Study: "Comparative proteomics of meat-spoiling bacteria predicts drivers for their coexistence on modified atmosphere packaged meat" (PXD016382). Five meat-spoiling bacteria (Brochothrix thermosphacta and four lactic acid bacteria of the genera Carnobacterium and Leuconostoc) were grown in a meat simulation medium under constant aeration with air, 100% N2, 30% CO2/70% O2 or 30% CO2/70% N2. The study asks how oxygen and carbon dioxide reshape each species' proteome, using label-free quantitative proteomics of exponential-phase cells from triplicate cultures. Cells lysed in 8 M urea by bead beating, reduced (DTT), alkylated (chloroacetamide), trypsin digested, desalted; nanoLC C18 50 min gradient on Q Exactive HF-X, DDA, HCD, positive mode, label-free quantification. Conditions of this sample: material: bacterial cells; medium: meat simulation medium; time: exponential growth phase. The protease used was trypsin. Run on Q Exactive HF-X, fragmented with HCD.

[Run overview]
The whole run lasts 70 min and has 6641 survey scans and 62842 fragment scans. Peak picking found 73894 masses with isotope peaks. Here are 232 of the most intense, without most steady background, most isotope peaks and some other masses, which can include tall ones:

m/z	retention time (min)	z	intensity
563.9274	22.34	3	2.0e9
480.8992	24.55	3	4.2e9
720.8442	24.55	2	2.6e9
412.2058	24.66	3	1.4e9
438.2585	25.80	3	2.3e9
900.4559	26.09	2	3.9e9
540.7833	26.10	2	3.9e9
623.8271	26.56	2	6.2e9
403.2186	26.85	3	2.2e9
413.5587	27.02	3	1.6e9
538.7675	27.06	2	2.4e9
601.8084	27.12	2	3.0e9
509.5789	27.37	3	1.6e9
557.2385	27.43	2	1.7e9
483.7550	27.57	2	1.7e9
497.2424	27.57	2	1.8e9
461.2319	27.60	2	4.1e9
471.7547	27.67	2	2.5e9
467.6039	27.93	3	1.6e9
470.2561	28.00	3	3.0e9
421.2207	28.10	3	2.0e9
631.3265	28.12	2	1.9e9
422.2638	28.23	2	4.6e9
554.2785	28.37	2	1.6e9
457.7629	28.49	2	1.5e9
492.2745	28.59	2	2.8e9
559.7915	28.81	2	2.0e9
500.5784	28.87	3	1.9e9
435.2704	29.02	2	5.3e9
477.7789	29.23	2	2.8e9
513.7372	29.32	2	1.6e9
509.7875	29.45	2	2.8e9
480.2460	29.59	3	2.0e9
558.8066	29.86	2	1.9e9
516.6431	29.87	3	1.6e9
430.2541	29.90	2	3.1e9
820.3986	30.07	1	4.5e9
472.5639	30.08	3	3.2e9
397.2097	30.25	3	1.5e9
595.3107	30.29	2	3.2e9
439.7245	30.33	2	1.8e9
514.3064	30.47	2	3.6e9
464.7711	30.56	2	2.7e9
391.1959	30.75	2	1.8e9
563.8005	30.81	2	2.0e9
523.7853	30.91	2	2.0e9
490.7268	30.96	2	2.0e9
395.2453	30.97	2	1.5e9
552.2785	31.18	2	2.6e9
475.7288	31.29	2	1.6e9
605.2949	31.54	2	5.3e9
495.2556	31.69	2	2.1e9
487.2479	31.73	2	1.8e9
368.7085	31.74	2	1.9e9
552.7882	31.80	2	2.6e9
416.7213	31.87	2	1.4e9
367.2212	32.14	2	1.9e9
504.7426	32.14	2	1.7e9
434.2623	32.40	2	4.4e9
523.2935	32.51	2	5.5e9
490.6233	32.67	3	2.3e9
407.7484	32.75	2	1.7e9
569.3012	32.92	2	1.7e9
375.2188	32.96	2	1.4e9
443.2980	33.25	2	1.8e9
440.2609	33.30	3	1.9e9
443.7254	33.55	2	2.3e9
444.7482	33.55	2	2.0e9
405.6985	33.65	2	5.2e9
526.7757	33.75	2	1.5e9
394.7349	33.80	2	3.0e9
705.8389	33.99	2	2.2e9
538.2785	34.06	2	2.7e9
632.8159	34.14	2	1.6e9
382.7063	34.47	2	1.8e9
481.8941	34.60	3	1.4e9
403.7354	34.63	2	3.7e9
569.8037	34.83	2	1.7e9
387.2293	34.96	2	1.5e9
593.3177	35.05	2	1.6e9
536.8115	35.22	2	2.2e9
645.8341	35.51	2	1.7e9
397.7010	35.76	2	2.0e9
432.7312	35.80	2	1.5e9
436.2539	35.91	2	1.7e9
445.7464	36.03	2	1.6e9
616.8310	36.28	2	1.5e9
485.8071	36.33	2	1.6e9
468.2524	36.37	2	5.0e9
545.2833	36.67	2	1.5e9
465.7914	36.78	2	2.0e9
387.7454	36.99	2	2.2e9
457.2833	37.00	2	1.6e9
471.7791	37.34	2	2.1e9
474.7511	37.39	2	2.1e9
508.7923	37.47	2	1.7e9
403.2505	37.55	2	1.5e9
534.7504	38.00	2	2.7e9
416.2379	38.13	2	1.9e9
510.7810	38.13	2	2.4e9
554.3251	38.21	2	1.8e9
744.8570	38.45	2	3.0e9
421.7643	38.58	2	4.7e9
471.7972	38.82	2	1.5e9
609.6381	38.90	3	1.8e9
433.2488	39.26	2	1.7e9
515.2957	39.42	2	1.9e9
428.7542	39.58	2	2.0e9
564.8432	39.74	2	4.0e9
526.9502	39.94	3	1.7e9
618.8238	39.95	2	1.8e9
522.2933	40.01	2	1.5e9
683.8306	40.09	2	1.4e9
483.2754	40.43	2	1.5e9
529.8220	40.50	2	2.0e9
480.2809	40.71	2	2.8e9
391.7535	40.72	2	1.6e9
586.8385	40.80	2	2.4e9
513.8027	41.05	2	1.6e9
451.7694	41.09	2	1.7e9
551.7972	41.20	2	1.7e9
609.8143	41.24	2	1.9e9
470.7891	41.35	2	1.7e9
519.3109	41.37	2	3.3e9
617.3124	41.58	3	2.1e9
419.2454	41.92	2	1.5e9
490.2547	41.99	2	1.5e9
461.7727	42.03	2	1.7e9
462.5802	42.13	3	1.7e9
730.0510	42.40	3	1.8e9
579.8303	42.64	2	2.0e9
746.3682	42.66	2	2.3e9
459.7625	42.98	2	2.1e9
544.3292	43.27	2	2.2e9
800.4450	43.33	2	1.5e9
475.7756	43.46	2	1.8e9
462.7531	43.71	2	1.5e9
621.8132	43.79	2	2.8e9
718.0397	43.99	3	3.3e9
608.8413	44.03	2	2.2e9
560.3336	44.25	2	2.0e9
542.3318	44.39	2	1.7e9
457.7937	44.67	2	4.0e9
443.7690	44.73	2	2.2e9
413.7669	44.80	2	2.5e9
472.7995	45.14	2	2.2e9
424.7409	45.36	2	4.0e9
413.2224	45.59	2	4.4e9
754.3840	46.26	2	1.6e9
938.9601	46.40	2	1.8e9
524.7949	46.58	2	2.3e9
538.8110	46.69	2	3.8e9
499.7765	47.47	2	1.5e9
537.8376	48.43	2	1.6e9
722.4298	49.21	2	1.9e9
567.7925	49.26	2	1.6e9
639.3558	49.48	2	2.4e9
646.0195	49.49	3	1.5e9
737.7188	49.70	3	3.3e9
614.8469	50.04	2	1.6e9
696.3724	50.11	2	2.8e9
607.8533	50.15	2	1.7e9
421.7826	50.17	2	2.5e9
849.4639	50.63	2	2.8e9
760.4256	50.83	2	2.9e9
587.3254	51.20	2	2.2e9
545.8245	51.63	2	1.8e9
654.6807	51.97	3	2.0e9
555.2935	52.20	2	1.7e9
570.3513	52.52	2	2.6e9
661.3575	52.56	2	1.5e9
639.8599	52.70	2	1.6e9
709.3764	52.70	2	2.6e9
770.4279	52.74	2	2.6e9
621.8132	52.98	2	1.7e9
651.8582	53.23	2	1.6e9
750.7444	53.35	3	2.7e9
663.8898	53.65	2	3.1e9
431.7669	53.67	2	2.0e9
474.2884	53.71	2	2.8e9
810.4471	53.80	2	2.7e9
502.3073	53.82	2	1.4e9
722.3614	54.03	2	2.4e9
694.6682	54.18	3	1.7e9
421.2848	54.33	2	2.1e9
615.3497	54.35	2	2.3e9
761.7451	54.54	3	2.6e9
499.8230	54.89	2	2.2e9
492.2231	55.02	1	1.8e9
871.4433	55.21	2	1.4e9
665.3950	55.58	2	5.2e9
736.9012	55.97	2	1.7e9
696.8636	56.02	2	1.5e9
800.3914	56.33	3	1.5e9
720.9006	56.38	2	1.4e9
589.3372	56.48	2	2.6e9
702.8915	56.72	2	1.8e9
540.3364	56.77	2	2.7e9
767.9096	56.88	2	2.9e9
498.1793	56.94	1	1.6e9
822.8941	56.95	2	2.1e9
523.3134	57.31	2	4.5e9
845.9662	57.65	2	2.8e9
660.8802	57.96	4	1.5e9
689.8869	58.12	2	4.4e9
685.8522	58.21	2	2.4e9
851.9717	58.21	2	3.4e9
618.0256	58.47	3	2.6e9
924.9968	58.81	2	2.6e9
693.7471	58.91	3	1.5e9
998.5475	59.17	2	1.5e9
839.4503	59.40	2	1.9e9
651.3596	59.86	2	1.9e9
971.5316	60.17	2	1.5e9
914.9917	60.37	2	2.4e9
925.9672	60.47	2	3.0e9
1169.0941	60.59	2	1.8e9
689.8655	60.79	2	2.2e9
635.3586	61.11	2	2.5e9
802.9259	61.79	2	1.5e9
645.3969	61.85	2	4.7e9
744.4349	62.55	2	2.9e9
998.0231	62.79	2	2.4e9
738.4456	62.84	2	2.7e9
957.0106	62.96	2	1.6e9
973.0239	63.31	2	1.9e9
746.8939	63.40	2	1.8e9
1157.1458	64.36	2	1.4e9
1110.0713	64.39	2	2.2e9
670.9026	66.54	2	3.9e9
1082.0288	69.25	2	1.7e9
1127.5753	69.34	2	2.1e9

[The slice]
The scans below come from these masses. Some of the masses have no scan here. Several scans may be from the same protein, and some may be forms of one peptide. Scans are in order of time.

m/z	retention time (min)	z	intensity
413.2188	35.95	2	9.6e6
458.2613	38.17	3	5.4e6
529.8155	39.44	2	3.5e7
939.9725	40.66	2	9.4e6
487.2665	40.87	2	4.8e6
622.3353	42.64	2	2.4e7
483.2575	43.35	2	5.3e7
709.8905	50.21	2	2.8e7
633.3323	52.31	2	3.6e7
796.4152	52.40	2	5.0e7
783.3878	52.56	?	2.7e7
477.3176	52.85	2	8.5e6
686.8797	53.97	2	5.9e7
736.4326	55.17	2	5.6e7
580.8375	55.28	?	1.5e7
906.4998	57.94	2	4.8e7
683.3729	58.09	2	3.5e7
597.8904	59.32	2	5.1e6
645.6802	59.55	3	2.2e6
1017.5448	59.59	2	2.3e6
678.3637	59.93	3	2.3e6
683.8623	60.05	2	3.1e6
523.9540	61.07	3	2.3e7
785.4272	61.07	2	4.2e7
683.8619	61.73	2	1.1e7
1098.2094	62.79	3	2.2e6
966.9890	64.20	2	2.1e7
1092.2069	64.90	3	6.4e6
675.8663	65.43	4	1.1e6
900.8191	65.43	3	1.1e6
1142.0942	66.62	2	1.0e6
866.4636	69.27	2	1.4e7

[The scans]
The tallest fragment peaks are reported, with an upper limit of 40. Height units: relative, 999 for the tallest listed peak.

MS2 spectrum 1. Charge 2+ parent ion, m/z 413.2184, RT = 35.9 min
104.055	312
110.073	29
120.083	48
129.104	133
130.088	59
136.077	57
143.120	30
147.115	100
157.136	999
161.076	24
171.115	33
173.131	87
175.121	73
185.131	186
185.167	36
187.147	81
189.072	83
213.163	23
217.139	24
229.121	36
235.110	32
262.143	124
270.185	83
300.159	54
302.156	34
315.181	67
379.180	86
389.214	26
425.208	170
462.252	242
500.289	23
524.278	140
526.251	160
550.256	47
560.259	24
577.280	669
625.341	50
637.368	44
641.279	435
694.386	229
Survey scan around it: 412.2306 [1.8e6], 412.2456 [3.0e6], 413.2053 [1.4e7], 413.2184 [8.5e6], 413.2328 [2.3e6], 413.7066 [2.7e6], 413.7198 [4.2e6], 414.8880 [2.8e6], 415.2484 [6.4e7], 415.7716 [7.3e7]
Peak identities: 104.055 -> immonium M, 129.104 -> y1-H2O, 130.088 -> y1-NH3, 136.077 -> immonium Y, 147.115 -> y1, 161.076 -> a2, 189.072 -> b2, 262.143 -> y2, 270.185 -> int GIV, 302.156 -> b3, 425.208 -> y3, 524.278 -> y4, 637.368 -> y5, 694.386 -> y6
Match: MGIVYDK
P(correct): 0.99
Probable co-eluting peptide: AIDFGM(+15.99)R, charge 2, m/z 413.21; its peaks: 175.121 -> y1, 185.131 -> b2, 300.159 -> b3, 379.180 -> y3, 526.251 -> y4, 641.279 -> y5

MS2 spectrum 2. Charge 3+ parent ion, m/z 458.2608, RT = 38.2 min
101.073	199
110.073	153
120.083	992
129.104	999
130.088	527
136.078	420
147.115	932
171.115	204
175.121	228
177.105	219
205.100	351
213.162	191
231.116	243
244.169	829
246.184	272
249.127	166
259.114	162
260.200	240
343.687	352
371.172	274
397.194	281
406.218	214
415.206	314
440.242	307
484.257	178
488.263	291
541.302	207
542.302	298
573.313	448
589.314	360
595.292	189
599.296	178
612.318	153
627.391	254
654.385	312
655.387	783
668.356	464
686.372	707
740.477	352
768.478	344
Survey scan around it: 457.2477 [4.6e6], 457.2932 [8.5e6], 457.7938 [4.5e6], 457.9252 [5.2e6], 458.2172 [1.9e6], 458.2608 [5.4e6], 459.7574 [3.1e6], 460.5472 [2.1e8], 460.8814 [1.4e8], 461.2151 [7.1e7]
Peak identities: 101.073 -> immonium Q, 175.121 -> y1, 343.687 -> y6^2, 488.263 -> y4, 542.302 -> b10^2, 573.313 -> b5, 589.314 -> y5, 668.356 -> y6-H2O, 686.372 -> y6
Match: KMAELLPTQANR picked at isotope +1
P(correct): 0.99

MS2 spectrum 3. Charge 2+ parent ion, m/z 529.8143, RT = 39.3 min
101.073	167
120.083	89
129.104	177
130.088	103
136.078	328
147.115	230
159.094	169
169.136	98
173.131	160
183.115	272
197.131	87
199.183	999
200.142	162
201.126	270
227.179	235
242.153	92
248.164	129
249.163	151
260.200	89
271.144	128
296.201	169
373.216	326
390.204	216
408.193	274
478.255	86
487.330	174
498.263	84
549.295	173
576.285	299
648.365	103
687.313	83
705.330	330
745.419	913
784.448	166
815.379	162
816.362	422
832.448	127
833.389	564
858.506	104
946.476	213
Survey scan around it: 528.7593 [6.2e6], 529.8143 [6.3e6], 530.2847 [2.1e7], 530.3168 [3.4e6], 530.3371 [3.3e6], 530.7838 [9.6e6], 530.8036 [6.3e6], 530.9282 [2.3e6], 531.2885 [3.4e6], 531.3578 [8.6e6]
Peak identities: 129.104 -> y1-H2O, 130.088 -> y1-NH3, 147.115 -> y1, 173.131 -> a2, 183.115 -> b2-H2O, 201.126 -> b2, 248.164 -> y2, 296.201 -> b3-H2O, 373.216 -> y7^2, 478.255 -> y4, 498.263 -> int PVATE, 549.295 -> y5, 648.365 -> y6, 745.419 -> y7, 858.506 -> y8
Match: VTIPVATETK
P(correct): 0.99
Probable co-eluting peptide: LLQEWNEK, charge 2, m/z 530.28; its peaks: 227.179 -> b2, 390.204 -> y3, 576.285 -> y4, 705.330 -> y5, 833.389 -> y6, 946.476 -> y7

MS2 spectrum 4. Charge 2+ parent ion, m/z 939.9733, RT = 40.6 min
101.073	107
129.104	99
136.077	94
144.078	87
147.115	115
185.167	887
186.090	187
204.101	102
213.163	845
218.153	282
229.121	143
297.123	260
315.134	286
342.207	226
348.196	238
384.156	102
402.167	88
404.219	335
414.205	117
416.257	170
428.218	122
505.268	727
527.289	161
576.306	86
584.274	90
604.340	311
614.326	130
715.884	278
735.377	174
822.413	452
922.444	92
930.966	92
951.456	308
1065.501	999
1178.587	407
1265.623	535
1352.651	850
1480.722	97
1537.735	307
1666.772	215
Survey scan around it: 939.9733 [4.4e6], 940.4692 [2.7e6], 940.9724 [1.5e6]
Peak identities: 101.073 -> immonium Q, 129.104 -> y1-H2O, 147.115 -> y1, 185.167 -> a2, 186.090 -> int GQ, 213.163 -> b2, 218.153 -> y2, 229.121 -> int VE, 297.123 -> int EGQ-H2O, 315.134 -> int EGQ, 342.207 -> b3, 402.167 -> int EGQS, 404.219 -> y4, 414.205 -> int VEGQ, 505.268 -> y5, 527.289 -> b5, 604.340 -> y6, 614.326 -> b6, 735.377 -> y7, 822.413 -> y8, 930.966 -> precursor-H2O^2, 951.456 -> y9, 1065.501 -> y10, 1178.587 -> y11, 1265.623 -> y12, 1352.651 -> y13, 1480.722 -> y14, 1537.735 -> y15, 1666.772 -> y16
Match: IVEGQSSINESMVTGEAK
P(correct): 0.99

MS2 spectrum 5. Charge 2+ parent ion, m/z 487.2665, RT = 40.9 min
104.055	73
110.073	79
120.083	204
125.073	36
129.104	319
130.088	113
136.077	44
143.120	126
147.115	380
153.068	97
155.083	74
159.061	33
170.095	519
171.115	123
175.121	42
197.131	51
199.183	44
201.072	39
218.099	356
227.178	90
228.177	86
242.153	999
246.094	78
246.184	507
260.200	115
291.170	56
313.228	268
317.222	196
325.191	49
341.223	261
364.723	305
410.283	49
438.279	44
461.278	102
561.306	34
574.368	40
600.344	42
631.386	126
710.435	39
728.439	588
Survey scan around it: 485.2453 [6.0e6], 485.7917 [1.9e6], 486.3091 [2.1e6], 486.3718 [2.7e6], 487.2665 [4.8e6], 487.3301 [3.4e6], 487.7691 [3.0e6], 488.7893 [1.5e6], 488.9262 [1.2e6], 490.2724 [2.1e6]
Peak identities: 104.055 -> immonium M, 129.104 -> y1-H2O, 130.088 -> y1-NH3, 147.115 -> y1, 218.099 -> a2, 246.094 -> b2, 291.170 -> y3, 325.191 -> int PGIG, 341.223 -> int GIGL, 364.723 -> y8^2, 438.279 -> int PGIGL, 461.278 -> y5, 574.368 -> y6, 631.386 -> y7, 710.435 -> y8-H2O, 728.439 -> y8
Match: NMPGIGLSGK
P(correct): 0.99

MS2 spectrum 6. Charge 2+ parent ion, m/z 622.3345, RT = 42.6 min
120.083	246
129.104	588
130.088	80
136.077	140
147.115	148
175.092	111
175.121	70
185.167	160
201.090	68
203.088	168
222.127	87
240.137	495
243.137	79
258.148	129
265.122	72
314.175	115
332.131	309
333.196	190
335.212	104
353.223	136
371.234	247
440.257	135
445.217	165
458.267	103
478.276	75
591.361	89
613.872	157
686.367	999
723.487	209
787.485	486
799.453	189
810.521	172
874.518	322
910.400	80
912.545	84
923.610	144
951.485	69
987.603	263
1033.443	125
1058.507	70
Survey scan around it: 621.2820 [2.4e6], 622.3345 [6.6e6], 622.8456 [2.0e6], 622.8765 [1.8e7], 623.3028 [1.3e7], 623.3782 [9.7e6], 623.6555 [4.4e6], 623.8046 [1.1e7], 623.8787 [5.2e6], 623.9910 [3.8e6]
Peak identities: 175.092 -> a2, 175.121 -> y1, 203.088 -> b2, 314.175 -> int AEL, 332.131 -> b3, 440.257 -> int LPTQ, 445.217 -> b4, 686.367 -> y6, 799.453 -> y7, 912.545 -> y8
Match: MAELLPTQANR
P(correct): 0.99
Probable co-eluting peptide: EKLSPVLAM(+15.99)IK, charge 2, m/z 622.87; its peaks: 147.115 -> y1, 258.148 -> b2, 371.234 -> b3, 458.267 -> b4, 478.276 -> y4, 591.361 -> y5, 787.485 -> y7, 874.518 -> y8, 987.603 -> y9

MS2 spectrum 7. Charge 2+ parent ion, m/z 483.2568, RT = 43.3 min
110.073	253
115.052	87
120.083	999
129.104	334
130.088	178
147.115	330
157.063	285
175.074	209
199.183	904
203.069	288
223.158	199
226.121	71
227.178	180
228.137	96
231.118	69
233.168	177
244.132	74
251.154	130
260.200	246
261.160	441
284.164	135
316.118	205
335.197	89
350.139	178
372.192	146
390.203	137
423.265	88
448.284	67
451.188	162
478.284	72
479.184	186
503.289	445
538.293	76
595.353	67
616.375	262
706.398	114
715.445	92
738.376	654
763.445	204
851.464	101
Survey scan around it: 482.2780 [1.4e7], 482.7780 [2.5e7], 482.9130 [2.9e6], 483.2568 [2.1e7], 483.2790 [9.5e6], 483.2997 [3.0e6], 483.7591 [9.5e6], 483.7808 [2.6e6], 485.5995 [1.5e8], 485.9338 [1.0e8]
Peak identities: 120.083 -> immonium F, 129.104 -> y1-H2O, 130.088 -> y1-NH3, 147.115 -> y1, 175.074 -> a2, 203.069 -> b2, 244.132 -> y2-NH3, 261.160 -> y2, 350.139 -> b3, 372.192 -> y3-H2O, 390.203 -> y3, 503.289 -> y4, 616.375 -> y5, 763.445 -> y6
Match: SDFLLENK
P(correct): 0.99
Probable co-eluting peptide: LIAEDYIK, charge 2, m/z 482.78; its peaks: 227.178 -> b2, 260.200 -> y2, 423.265 -> y3, 538.293 -> y4, 738.376 -> y6, 851.464 -> y7

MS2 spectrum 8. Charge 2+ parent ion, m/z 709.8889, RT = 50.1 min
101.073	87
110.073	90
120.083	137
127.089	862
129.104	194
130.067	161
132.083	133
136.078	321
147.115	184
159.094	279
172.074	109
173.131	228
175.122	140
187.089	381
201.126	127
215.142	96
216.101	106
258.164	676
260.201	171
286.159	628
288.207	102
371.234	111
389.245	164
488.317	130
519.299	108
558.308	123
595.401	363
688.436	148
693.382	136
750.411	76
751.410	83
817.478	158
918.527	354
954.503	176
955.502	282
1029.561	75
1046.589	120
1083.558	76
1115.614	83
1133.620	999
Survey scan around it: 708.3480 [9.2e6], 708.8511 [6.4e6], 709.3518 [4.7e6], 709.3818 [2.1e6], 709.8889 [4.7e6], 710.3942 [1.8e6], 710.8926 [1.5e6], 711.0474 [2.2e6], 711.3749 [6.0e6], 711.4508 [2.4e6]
Peak identities: 101.073 -> immonium Q, 129.104 -> y1-H2O, 147.115 -> y1, 159.094 -> immonium W, 173.131 -> int SL-CO, 201.126 -> int SL, 216.101 -> int SQ, 258.164 -> a2, 260.201 -> y2, 286.159 -> b2, 371.234 -> y3-H2O, 389.245 -> y3, 488.317 -> y4, 558.308 -> y10-H2O^2, 688.436 -> y6, 817.478 -> y7, 918.527 -> y8, 1029.561 -> y9-NH3, 1046.589 -> y9, 1115.614 -> y10-H2O, 1133.620 -> y10
Match: VWSQTESLVELK
P(correct): 0.99

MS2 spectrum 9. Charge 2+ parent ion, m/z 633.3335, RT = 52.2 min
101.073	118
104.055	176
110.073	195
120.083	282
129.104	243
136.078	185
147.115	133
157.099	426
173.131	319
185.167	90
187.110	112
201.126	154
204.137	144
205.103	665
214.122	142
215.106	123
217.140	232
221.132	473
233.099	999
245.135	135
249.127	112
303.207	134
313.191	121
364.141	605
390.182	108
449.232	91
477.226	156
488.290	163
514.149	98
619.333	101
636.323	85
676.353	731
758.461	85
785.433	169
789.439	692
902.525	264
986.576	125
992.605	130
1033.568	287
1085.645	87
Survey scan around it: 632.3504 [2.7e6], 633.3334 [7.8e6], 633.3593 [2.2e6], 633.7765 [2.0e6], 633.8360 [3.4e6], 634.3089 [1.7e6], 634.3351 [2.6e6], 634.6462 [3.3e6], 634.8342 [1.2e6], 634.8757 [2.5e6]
Peak identities: 101.073 -> immonium Q, 104.055 -> immonium M, 129.104 -> y1-H2O, 147.115 -> y1, 157.099 -> int VG, 187.110 -> y2-NH3, 204.137 -> y2, 205.103 -> a2, 217.140 -> int MI-CO, 233.099 -> b2, 245.135 -> int MI, 303.207 -> y3, 364.141 -> b3, 449.232 -> a4, 477.226 -> b4, 488.290 -> y5, 619.333 -> y6, 676.353 -> y7, 789.439 -> y8, 902.525 -> y9, 1033.568 -> y10
Match: TMMIIGMGQVGK
P(correct): 0.99

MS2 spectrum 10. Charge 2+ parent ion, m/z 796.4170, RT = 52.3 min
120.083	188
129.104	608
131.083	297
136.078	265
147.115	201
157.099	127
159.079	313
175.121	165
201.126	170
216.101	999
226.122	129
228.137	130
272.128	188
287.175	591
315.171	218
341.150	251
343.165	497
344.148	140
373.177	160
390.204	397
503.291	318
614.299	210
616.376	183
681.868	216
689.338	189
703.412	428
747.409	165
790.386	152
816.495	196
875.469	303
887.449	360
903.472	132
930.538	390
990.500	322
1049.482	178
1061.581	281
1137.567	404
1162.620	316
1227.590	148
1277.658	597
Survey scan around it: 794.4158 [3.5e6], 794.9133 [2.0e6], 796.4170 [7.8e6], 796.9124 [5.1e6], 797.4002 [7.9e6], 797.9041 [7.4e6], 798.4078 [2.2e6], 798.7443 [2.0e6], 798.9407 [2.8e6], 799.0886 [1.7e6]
Peak identities: 129.104 -> y1-H2O, 131.083 -> a2, 147.115 -> y1, 157.099 -> int GV, 159.079 -> b2, 201.126 -> int LS, 216.101 -> b3, 228.137 -> int NL, 272.128 -> int GVD, 287.175 -> a4, 315.171 -> b4, 343.165 -> int AGVD, 373.177 -> y3-NH3, 390.204 -> y3, 503.291 -> y4, 616.376 -> y5, 703.412 -> y6, 816.495 -> y7, 930.538 -> y8, 1061.581 -> y9, 1162.620 -> y10, 1277.658 -> y11
Match: SAGVDTMNLSLLNEK
P(correct): 0.99

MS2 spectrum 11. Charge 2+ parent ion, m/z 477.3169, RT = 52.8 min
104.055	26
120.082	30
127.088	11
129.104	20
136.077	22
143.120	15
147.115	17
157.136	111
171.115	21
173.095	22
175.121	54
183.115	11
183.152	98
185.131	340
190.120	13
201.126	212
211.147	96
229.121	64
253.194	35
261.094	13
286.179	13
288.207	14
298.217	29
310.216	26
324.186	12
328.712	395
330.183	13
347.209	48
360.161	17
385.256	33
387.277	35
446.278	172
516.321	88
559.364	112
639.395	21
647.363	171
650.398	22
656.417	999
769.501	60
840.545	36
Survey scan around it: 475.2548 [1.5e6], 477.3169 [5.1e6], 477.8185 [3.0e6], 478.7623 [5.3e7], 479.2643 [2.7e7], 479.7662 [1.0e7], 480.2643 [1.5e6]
Peak identities: 157.136 -> a2, 173.095 -> int TA, 175.121 -> y1, 183.115 -> int VT-H2O, 183.152 -> int IP-CO, 185.131 -> b2, 201.126 -> int VT, 211.147 -> int IP, 298.217 -> b3, 310.216 -> int PLV, 328.712 -> y6^2, 330.183 -> y3-NH3, 347.209 -> y3, 385.256 -> y7^2, 446.278 -> y4, 559.364 -> y5, 639.395 -> y6-NH3, 656.417 -> y6, 769.501 -> y7, 840.545 -> y8
Match: LAIPLVTAR
P(correct): 0.99

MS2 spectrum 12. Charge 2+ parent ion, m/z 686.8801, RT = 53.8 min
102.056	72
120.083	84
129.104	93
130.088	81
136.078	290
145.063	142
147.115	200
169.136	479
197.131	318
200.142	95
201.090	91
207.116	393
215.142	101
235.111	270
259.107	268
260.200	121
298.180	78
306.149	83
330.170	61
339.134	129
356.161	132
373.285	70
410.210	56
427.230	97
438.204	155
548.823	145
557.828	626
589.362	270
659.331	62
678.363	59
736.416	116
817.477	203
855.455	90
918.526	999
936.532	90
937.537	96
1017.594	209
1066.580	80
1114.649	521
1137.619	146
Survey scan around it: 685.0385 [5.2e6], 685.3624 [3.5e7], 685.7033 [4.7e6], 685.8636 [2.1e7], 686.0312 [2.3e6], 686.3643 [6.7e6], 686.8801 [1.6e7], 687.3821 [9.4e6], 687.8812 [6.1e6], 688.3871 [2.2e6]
Peak identities: 102.056 -> immonium E, 129.104 -> y1-H2O, 130.088 -> y1-NH3, 145.063 -> b2, 147.115 -> y1, 169.136 -> int PV-CO, 197.131 -> int PV, 259.107 -> b3, 260.200 -> y2, 298.180 -> int PVT, 330.170 -> int VTE, 339.134 -> b4-NH3, 356.161 -> b4, 373.285 -> y3, 438.204 -> b5-NH3, 548.823 -> y10-H2O^2, 557.828 -> y10^2, 589.362 -> y5, 678.363 -> precursor-NH3^2, 817.477 -> y7, 918.526 -> y8, 1017.594 -> y9, 1114.649 -> y10
Match: SGNPVTEVSEIIK
P(correct): 0.99

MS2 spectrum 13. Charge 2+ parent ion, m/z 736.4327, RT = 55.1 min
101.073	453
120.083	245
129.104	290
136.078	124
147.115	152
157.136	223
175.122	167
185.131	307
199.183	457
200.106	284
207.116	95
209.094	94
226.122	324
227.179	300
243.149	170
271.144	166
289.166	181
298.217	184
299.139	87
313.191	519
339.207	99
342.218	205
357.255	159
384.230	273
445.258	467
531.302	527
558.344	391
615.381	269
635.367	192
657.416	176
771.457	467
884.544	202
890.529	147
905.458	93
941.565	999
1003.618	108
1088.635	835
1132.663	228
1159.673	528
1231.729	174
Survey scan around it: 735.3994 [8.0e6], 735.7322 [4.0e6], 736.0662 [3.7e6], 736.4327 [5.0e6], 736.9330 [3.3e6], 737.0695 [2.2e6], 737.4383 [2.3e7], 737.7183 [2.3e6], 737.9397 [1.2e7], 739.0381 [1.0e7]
Peak identities: 101.073 -> immonium Q, 120.083 -> immonium F, 157.136 -> a2, 175.122 -> y1, 185.131 -> b2, 200.106 -> int AQ, 271.144 -> int AQA, 289.166 -> y2, 313.191 -> b3, 384.230 -> b4, 445.258 -> y4, 531.302 -> b5, 558.344 -> y5, 657.416 -> y6, 771.457 -> y7, 884.544 -> y8, 941.565 -> y9, 1088.635 -> y10, 1159.673 -> y11
Match: LAQAFGLNVIGVNR
P(correct): 0.99

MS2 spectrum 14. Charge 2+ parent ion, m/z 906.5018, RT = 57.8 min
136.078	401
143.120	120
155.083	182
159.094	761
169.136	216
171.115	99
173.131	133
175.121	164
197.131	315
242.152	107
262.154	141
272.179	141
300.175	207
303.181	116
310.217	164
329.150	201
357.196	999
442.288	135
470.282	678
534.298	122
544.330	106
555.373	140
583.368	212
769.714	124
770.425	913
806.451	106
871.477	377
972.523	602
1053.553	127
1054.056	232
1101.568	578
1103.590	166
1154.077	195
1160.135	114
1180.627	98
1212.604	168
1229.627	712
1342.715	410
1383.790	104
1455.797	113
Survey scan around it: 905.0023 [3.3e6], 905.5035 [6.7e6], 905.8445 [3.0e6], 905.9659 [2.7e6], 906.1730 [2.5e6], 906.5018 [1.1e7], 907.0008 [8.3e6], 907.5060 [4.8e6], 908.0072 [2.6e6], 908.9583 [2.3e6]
Peak identities: 143.120 -> a2, 159.094 -> immonium W, 171.115 -> b2, 175.121 -> y1, 242.152 -> int LQ, 272.179 -> int IW-CO, 300.175 -> int IW, 303.181 -> y2, 357.196 -> b3, 442.288 -> a4, 470.282 -> b4, 544.330 -> y4, 555.373 -> a5, 583.368 -> b5, 770.425 -> y6, 871.477 -> y7, 972.523 -> y8, 1101.568 -> y9, 1212.604 -> y10-NH3, 1229.627 -> y10, 1342.715 -> y11, 1455.797 -> y12
Match: GIWLLQETTPEQLQR
P(correct): 0.99

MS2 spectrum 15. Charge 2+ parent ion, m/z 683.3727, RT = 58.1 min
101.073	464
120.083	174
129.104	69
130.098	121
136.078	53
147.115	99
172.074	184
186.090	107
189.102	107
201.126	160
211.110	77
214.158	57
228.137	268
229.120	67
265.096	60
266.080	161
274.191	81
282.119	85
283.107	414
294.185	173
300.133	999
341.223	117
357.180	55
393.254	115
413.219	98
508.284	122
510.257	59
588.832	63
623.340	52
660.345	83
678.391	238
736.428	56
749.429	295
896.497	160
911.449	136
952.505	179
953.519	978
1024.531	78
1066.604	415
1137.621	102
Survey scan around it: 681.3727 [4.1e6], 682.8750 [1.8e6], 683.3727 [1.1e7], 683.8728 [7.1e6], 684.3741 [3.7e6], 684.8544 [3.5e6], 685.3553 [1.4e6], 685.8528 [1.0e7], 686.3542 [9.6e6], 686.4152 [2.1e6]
Peak identities: 101.073 -> immonium Q, 120.083 -> immonium F, 129.104 -> y1-H2O, 147.115 -> y1, 172.074 -> b2, 186.090 -> int GQ, 201.126 -> int LD-CO, 229.120 -> int LD, 283.107 -> b3-NH3, 294.185 -> y2, 300.133 -> b3, 357.180 -> int AGLD, 393.254 -> y3, 413.219 -> b4, 508.284 -> y4, 588.832 -> y11-H2O^2, 678.391 -> y6, 749.429 -> y7, 896.497 -> y8, 953.519 -> y9, 1066.604 -> y10
Match: NGQIGFAGLDVFK
P(correct): 0.99

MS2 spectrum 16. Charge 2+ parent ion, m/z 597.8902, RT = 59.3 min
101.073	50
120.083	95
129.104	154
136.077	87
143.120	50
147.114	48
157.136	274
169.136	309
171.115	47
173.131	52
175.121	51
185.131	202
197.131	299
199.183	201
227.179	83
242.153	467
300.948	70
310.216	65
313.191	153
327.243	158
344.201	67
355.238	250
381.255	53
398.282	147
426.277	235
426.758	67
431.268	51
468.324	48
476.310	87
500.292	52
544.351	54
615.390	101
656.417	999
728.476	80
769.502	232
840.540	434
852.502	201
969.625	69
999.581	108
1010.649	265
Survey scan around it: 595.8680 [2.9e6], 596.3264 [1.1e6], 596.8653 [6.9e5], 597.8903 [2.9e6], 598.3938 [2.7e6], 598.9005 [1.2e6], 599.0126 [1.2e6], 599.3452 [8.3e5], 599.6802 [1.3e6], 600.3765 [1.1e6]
Relative to scan 11, the neutral mass is about 241.15 Da heavier. Recurring here: scan 11's y1, y6, y7 and y8. Shifted by that mass: that scan's b2 to 426.277 (b5 here).
Peak identities: 143.120 -> int LG-CO, 157.136 -> a2, 171.115 -> int LG, 175.121 -> y1, 185.131 -> b2, 242.153 -> b3, 310.216 -> int PLV, 327.243 -> a4, 355.238 -> b4, 398.282 -> a5, 426.277 -> b5, 656.417 -> y6, 769.502 -> y7, 840.540 -> y8, 1010.649 -> y10
Match: ALGLAIPLVTAR
P(correct): 0.99

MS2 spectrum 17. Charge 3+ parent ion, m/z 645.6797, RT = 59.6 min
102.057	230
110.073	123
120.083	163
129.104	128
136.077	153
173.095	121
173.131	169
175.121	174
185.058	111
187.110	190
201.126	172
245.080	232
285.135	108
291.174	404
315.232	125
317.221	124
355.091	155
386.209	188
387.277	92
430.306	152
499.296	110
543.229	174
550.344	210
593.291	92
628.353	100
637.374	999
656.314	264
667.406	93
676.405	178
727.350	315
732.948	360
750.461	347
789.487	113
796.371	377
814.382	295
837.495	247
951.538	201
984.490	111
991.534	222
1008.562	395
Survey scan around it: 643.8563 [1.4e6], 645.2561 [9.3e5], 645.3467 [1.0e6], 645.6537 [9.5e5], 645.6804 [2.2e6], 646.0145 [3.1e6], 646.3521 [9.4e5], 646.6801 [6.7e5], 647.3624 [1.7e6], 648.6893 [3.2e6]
Peak identities: 102.057 -> immonium E, 110.073 -> immonium H, 120.083 -> immonium F, 136.077 -> immonium Y, 173.131 -> int SL-CO, 175.121 -> y1, 201.126 -> int SL, 285.135 -> b2, 387.277 -> y3, 543.229 -> b4, 550.344 -> y4, 593.291 -> b11^2, 637.374 -> y5, 656.314 -> b5, 727.350 -> b6, 750.461 -> y6, 796.371 -> b7-H2O, 814.382 -> b7, 837.495 -> y7, 951.538 -> y8, 984.490 -> b9, 991.534 -> y9-NH3, 1008.562 -> y9
Match: HFEELASLGNSISYLVR
P(correct): 0.99

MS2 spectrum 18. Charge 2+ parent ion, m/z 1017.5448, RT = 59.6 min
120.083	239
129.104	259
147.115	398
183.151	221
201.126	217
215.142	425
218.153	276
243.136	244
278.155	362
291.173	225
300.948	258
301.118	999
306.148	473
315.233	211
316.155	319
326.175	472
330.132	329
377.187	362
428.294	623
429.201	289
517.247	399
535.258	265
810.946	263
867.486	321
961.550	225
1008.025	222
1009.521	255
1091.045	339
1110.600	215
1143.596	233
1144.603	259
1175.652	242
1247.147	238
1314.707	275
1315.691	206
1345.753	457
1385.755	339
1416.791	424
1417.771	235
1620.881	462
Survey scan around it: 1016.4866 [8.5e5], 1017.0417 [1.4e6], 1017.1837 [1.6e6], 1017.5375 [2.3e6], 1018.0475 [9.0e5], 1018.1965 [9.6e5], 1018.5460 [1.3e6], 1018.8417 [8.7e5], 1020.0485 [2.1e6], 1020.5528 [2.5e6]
Peak identities: 120.083 -> immonium F, 129.104 -> y1-H2O, 147.115 -> y1, 201.126 -> y2-NH3, 218.153 -> y2, 301.118 -> b3, 428.294 -> y4, 810.946 -> y15^2, 867.486 -> y16^2, 961.550 -> y8, 1175.652 -> y10, 1345.753 -> y12, 1416.791 -> y13, 1620.881 -> y15
Match: N(+0.98)GQIGFAGLDVFKEEPLAK
P(correct): 0.95

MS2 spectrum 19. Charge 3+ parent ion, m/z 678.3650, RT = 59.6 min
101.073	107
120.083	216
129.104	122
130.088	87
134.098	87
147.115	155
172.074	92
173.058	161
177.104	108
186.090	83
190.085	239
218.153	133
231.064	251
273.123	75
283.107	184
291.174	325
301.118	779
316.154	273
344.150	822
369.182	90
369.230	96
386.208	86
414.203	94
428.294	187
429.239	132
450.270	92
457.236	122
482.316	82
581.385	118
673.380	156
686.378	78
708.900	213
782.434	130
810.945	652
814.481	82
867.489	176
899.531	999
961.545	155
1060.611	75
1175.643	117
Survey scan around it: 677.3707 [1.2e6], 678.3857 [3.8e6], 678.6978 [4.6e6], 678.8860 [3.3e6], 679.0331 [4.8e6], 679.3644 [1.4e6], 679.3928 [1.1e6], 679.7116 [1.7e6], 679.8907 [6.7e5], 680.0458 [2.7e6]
Against scan 18, this peptide measures about 1.00 Da lighter. Shared peaks include that scan's y1, y2, y4, y8, y10, y15^2 and y16^2.
Peak identities: 101.073 -> immonium Q, 120.083 -> immonium F, 129.104 -> y1-H2O, 130.088 -> y1-NH3, 147.115 -> y1, 172.074 -> b2, 218.153 -> y2, 283.107 -> b3-NH3, 428.294 -> y4, 673.380 -> y12^2, 686.378 -> y6, 708.900 -> y13^2, 782.434 -> y14^2, 810.945 -> y15^2, 814.481 -> y7, 867.489 -> y16^2, 961.545 -> y8, 1060.611 -> y9, 1175.643 -> y10
Match: NGQIGFAGLDVFKEEPLAK
P(correct): 0.90

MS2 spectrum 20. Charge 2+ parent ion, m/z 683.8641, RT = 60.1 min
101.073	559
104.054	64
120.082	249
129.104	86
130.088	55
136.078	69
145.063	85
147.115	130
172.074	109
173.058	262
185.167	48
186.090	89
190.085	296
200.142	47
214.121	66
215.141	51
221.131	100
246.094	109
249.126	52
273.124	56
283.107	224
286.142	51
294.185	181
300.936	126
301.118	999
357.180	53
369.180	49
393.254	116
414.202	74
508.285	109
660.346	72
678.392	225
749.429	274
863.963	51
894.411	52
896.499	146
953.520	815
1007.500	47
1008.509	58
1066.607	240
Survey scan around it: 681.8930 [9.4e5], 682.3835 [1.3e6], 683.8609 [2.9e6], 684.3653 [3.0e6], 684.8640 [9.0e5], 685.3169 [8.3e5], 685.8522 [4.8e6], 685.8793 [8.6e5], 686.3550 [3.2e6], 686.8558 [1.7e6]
Relative to scan 15, this peptide measures about 0.98 Da heavier. The peaks in common include scan 15's y2, y3, y4, y6, y7, y8, y9 and y10. Moved by the same mass: that scan's b2 to 173.058, b3 to 301.118, b4 to 414.202.
Peak identities: 101.073 -> immonium Q, 120.082 -> immonium F, 129.104 -> y1-H2O, 130.088 -> y1-NH3, 145.063 -> a2, 147.115 -> y1, 173.058 -> b2, 186.090 -> int GQ, 273.124 -> a3, 283.107 -> b3-H2O, 286.142 -> int GLD, 294.185 -> y2, 301.118 -> b3, 357.180 -> int AGLD, 393.254 -> y3, 414.202 -> b4, 508.285 -> y4, 678.392 -> y6, 749.429 -> y7, 896.499 -> y8, 953.520 -> y9, 1066.607 -> y10
Match: N(+0.98)GQIGFAGLDVFK
P(correct): 0.98

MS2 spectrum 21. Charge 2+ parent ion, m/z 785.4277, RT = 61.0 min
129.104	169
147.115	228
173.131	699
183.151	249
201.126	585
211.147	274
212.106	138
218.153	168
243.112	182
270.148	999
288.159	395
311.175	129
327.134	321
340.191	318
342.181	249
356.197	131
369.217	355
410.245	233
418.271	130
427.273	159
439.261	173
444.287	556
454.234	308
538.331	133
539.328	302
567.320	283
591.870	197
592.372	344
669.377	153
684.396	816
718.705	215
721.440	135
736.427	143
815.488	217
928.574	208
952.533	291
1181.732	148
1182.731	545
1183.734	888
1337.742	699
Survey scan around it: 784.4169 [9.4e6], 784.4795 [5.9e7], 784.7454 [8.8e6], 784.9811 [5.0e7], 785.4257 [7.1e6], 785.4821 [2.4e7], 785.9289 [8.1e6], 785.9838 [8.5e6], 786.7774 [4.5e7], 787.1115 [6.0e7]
Peak identities: 129.104 -> y1-H2O, 147.115 -> y1, 201.126 -> y2-NH3, 218.153 -> y2, 418.271 -> y4, 684.396 -> y12^2, 815.488 -> y7, 928.574 -> y8
Match: SDPNDILHFLSLAK
P(correct): 0.90

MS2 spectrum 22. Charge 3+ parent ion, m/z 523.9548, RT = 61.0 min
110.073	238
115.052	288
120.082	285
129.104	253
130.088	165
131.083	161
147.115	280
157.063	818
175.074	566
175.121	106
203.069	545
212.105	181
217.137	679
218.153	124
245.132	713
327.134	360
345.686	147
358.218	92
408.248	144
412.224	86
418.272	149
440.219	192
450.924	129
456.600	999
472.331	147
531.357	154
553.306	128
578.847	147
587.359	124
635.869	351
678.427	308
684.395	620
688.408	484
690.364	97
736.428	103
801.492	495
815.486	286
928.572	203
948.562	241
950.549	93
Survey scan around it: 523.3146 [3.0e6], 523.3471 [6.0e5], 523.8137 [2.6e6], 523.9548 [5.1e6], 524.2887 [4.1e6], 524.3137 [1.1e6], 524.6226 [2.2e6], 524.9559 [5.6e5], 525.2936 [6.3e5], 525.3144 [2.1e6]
The same neutral mass as scan 21, in a different charge state and at about the same time. Recurring here: that scan's y1, y2, y4, y7, y8 and y12^2.
Peak identities: 110.073 -> immonium H, 120.082 -> immonium F, 129.104 -> y1-H2O, 130.088 -> y1-NH3, 147.115 -> y1, 175.074 -> a2, 203.069 -> b2, 218.153 -> y2, 327.134 -> int DPN, 408.248 -> y7^2, 418.272 -> y4, 440.219 -> int PNDI, 456.600 -> y12^3, 531.357 -> y5, 553.306 -> int PNDIL, 578.847 -> y10^2, 635.869 -> y11^2, 678.427 -> y6, 684.395 -> y12^2, 690.364 -> int PNDILH, 815.486 -> y7, 928.572 -> y8
Match: SDPNDILHFLSLAK
P(correct): 0.99
Probable co-eluting peptide: PFITDILAR, charge 2, m/z 523.31; its peaks: 175.121 -> y1, 245.132 -> b2, 358.218 -> b3, 472.331 -> y4, 587.359 -> y5, 688.408 -> y6, 801.492 -> y7, 948.562 -> y8

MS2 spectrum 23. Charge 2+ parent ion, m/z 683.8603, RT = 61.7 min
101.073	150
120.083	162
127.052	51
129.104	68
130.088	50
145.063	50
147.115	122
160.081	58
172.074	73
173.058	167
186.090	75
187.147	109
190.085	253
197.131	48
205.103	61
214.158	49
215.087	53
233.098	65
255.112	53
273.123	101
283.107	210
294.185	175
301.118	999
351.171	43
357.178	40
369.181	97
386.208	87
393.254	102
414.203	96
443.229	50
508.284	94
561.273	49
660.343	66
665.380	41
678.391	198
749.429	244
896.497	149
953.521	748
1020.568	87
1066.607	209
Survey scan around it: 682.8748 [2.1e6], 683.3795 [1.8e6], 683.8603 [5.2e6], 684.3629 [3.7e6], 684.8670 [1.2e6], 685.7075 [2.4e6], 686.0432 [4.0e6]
The same precursor as scan 20, but 2 min later. The peaks in common include that scan's y2, y3, y4, y6, y7, y8, y9 and y10.
Peak identities: 101.073 -> immonium Q, 120.083 -> immonium F, 129.104 -> y1-H2O, 130.088 -> y1-NH3, 145.063 -> a2, 147.115 -> y1, 173.058 -> b2, 186.090 -> int GQ, 273.123 -> a3, 283.107 -> b3-H2O, 294.185 -> y2, 301.118 -> b3, 386.208 -> a4, 393.254 -> y3, 414.203 -> b4, 508.284 -> y4, 678.391 -> y6, 749.429 -> y7, 896.497 -> y8, 953.521 -> y9, 1066.607 -> y10
Match: N(+0.98)GQIGFAGLDVFK
P(correct): 0.98

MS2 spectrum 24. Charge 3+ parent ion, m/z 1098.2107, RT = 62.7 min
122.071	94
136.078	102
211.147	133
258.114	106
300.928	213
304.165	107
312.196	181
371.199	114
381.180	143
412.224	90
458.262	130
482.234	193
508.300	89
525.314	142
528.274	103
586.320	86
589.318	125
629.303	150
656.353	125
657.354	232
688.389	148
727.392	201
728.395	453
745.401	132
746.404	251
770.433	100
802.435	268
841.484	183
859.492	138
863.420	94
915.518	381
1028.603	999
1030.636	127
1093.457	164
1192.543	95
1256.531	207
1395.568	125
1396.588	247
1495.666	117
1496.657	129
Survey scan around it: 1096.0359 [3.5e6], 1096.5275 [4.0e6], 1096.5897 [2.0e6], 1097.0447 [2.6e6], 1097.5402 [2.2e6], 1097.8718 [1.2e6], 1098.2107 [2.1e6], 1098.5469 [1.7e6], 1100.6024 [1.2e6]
Peak identities: 136.078 -> immonium Y, 211.147 -> int LP, 312.196 -> int PLT, 381.180 -> y3, 458.262 -> b8^2, 482.234 -> y4, 528.274 -> int PLTSE, 589.318 -> b5, 629.303 -> y5, 688.389 -> b6, 802.435 -> b7, 915.518 -> b8, 1028.603 -> b9, 1093.457 -> y9, 1256.531 -> y10
Match: RADFVVNILPLTSETTNYYDDSFFTSM(+15.99)K picked at isotope +2
P(correct): 0.85

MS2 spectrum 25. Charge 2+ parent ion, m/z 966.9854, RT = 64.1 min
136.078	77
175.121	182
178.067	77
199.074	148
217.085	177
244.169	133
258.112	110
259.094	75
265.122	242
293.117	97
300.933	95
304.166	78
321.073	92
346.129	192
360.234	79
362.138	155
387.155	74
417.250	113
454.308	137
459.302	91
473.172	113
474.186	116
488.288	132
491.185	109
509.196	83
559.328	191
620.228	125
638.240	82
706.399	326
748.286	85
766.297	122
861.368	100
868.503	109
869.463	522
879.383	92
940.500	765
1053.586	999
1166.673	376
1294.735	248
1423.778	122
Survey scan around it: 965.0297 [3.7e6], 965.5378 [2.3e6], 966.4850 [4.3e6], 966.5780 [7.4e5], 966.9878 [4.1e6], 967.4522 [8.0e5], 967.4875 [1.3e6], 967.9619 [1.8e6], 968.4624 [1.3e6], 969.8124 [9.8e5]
Peak identities: 136.078 -> immonium Y, 175.121 -> y1, 199.074 -> int SE-H2O, 217.085 -> int SE, 258.112 -> int EQ, 259.094 -> int EE, 265.122 -> a2, 293.117 -> b2, 304.166 -> y2, 346.129 -> int SEE, 362.138 -> b3-H2O, 387.155 -> int EEQ, 417.250 -> y3, 474.186 -> int SEEQ, 488.288 -> y4, 491.185 -> b4-H2O, 509.196 -> b4, 559.328 -> y5, 620.228 -> b5-H2O, 638.240 -> b5, 706.399 -> y6, 748.286 -> b6-H2O, 766.297 -> b6, 861.368 -> b7-H2O, 869.463 -> y7, 879.383 -> b7, 940.500 -> y8, 1053.586 -> y9, 1166.673 -> y10, 1294.735 -> y11, 1423.778 -> y12
Match: EYSEEQILAYFAALER picked at isotope +1
P(correct): 0.99

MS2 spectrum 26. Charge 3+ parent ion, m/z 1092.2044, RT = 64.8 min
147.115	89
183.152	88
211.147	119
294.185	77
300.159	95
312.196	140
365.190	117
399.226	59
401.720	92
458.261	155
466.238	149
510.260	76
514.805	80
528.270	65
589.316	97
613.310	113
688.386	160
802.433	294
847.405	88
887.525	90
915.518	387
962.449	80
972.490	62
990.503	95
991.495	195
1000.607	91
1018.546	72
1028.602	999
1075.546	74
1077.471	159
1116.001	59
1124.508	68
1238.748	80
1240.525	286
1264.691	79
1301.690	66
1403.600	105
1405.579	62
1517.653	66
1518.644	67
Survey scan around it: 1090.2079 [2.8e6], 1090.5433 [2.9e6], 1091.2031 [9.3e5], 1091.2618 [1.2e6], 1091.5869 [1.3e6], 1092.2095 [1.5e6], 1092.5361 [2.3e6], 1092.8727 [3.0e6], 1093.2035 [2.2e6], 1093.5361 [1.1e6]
Peak identities: 147.115 -> y1, 183.152 -> int LP-CO, 211.147 -> int LP, 294.185 -> int PLT-H2O, 312.196 -> int PLT, 365.190 -> y3, 399.226 -> int PLTS, 401.720 -> b7^2, 458.261 -> b8^2, 466.238 -> y4, 514.805 -> b9^2, 528.270 -> int PLTSE, 589.316 -> b5, 613.310 -> y5, 688.386 -> b6, 802.433 -> b7, 847.405 -> y7, 887.525 -> a8, 915.518 -> b8, 962.449 -> y8, 1000.607 -> a9, 1028.602 -> b9, 1077.471 -> y9, 1238.748 -> b11, 1240.525 -> y10, 1403.600 -> y11, 1517.653 -> y12, 1518.644 -> y12 13C
Match: RADFVVNILPLTSETTNYYDDSFFTSMK
P(correct): 0.99

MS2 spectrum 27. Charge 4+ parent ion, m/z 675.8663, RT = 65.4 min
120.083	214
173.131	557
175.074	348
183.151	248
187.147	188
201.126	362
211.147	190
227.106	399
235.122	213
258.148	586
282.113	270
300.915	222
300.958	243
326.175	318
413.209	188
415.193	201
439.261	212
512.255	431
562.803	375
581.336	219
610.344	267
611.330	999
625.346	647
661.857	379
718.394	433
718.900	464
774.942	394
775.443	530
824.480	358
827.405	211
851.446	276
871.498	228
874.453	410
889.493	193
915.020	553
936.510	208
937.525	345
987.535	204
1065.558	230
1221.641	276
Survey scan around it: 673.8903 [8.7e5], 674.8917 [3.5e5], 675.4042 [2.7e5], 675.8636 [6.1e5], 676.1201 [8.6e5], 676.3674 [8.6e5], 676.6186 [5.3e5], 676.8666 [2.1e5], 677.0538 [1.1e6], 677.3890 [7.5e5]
Peak identities: 120.083 -> immonium F, 173.131 -> int IS-CO, 175.074 -> a2, 183.151 -> int PL-CO, 201.126 -> int IS, 211.147 -> int PL, 227.106 -> int PE, 235.122 -> int PH, 258.148 -> int ISG, 282.113 -> b3-H2O, 326.175 -> int DLP, 413.209 -> b4, 439.261 -> int LPEV, 512.255 -> int PLWD, 562.803 -> y10^2, 611.330 -> y11^2, 625.346 -> y17^3, 661.857 -> y12^2, 718.394 -> y13^2, 718.900 -> y13^2 13C, 774.942 -> y14^2, 775.443 -> y14^2 13C, 824.480 -> y15^2, 827.405 -> b7, 874.453 -> y8, 937.525 -> y17^2, 987.535 -> y9, 1221.641 -> y11
Match: DSPLWDLPEVLITPHISGVAEHFK
P(correct): 0.90

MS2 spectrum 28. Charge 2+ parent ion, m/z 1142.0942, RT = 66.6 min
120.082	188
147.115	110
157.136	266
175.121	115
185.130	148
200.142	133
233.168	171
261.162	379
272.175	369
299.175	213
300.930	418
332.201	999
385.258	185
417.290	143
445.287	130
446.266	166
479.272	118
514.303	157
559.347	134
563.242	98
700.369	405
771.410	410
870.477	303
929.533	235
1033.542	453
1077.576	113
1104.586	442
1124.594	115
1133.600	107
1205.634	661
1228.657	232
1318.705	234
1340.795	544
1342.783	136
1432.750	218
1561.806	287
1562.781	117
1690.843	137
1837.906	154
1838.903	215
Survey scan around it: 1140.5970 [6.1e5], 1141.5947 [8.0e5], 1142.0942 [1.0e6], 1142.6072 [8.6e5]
Peak identities: 120.082 -> immonium F, 157.136 -> int AI-CO, 175.121 -> y1, 185.130 -> int AI, 233.168 -> a2, 261.162 -> b2, 272.175 -> y2, 332.201 -> b3, 385.258 -> y3, 417.290 -> a4, 445.287 -> b4, 479.272 -> int FAIF, 514.303 -> y4, 700.369 -> y6, 771.410 -> y7, 870.477 -> y8, 1033.542 -> y9, 1077.576 -> b9, 1104.586 -> y10, 1205.634 -> y11, 1318.705 -> y12, 1432.750 -> y13, 1561.806 -> y14, 1690.843 -> y15, 1837.906 -> y16, 1838.903 -> y16 13C
Match: LFAIFEENLTAYVAGEELPR picked at isotope +1
P(correct): 0.90

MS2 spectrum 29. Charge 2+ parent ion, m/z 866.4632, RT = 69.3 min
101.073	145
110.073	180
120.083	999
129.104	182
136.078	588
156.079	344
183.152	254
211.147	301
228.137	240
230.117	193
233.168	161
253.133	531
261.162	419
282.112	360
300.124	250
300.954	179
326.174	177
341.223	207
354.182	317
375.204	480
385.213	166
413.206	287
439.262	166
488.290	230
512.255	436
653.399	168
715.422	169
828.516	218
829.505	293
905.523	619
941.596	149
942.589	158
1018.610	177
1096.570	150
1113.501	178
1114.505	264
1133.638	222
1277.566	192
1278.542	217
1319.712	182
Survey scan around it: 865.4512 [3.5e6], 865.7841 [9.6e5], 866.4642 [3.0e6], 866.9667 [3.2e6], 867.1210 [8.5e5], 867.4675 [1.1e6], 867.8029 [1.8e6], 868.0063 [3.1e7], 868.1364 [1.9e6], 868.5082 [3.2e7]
Peak identities: 110.073 -> immonium H, 156.079 -> y1, 253.133 -> y2, 282.112 -> b3-H2O, 300.124 -> b3, 326.174 -> int DLP, 354.182 -> y3, 385.213 -> a4, 413.206 -> b4, 439.262 -> int LPEV, 512.255 -> int PLWD, 653.399 -> int PEVLIT, 905.523 -> y8, 1018.610 -> y9, 1133.638 -> y10, 1319.712 -> y11
Match: DSPLWDLPEVLITPH
P(correct): 0.99

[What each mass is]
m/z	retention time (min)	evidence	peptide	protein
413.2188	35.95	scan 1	MGIVYDK	P-type Cu(+) transporter (A0AAW9JU17)
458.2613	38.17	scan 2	KMAELLPTQANR picked at isotope +1	P-type Cu(+) transporter (A0AAW9JU17)
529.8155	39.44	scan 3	VTIPVATETK	P-type Cu(+) transporter (A0AAW9JU17)
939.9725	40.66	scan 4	IVEGQSSINESMVTGEAK	P-type Cu(+) transporter (A0AAW9JU17)
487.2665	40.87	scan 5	NMPGIGLSGK	P-type Cu(+) transporter (A0AAW9JU17)
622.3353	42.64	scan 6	MAELLPTQANR	P-type Cu(+) transporter (A0AAW9JU17)
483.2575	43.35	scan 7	SDFLLENK	Phosphoglycerate dehydrogenase (A0AAW9JXY9)
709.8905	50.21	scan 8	VWSQTESLVELK	Phosphoglycerate dehydrogenase (A0AAW9JXY9)
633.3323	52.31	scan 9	TMMIIGMGQVGK	Phosphoglycerate dehydrogenase (A0AAW9JXY9)
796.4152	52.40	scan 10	SAGVDTMNLSLLNEK	Phosphoglycerate dehydrogenase (A0AAW9JXY9)
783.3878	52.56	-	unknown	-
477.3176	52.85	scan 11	LAIPLVTAR	P-type Cu(+) transporter (A0AAW9JU17)
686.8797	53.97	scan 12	SGNPVTEVSEIIK	Phosphoglycerate dehydrogenase (A0AAW9JXY9)
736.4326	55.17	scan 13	LAQAFGLNVIGVNR	Phosphoglycerate dehydrogenase (A0AAW9JXY9)
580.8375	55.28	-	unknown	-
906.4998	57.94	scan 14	GIWLLQETTPEQLQR	Phosphoglycerate dehydrogenase (A0AAW9JXY9)
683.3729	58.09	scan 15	NGQIGFAGLDVFK	Phosphoglycerate dehydrogenase (A0AAW9JXY9)
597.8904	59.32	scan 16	ALGLAIPLVTAR	P-type Cu(+) transporter (A0AAW9JU17)
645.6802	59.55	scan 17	HFEELASLGNSISYLVR	P-type Cu(+) transporter (A0AAW9JU17)
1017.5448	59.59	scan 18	N(+0.98)GQIGFAGLDVFKEEPLAK	Phosphoglycerate dehydrogenase (A0AAW9JXY9)
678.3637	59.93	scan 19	NGQIGFAGLDVFKEEPLAK	Phosphoglycerate dehydrogenase (A0AAW9JXY9)
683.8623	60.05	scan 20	N(+0.98)GQIGFAGLDVFK	Phosphoglycerate dehydrogenase (A0AAW9JXY9)
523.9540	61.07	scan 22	SDPNDILHFLSLAK	P-type Cu(+) transporter (A0AAW9JU17)
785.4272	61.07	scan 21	SDPNDILHFLSLAK	P-type Cu(+) transporter (A0AAW9JU17)
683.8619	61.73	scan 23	N(+0.98)GQIGFAGLDVFK	Phosphoglycerate dehydrogenase (A0AAW9JXY9)
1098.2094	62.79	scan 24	RADFVVNILPLTSETTNYYDDSFFTSM(+15.99)K picked at isotope +2	Phosphoglycerate dehydrogenase (A0AAW9JXY9)
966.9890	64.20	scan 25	EYSEEQILAYFAALER picked at isotope +1	P-type Cu(+) transporter (A0AAW9JU17)
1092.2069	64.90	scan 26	RADFVVNILPLTSETTNYYDDSFFTSMK	Phosphoglycerate dehydrogenase (A0AAW9JXY9)
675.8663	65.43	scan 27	DSPLWDLPEVLITPHISGVAEHFK	Phosphoglycerate dehydrogenase (A0AAW9JXY9)
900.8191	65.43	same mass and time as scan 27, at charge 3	DSPLWDLPEVLITPHISGVAEHFK	Phosphoglycerate dehydrogenase (A0AAW9JXY9)
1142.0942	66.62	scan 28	LFAIFEENLTAYVAGEELPR picked at isotope +1	Phosphoglycerate dehydrogenase (A0AAW9JXY9)
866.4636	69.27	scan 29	DSPLWDLPEVLITPH	Phosphoglycerate dehydrogenase (A0AAW9JXY9)

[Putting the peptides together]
- Scans 1, 2, 3, 4, 5, 6, 11, 16, 17, 21, 22 and 25: 11 peptides of P-type Cu(+) transporter (RAK27_17005, A0AAW9JU17). These scans cover residues 167-178, 213-230, 332-343, 394-409, 428-447, 464-470, 472-488 and 606-619 of its 680 residues.
- Scans 7, 8, 9, 10, 12, 13, 14, 15, 18, 19, 20, 23, 24, 26, 27, 28 and 29: 13 peptides of Phosphoglycerate dehydrogenase (RAK27_02710, A0AAW9JXY9). These scans cover residues 5-19, 56-63, 74-88, 129-140, 143-154, 159-185, 195-222, 247-289 and 292-311 of its 320 residues.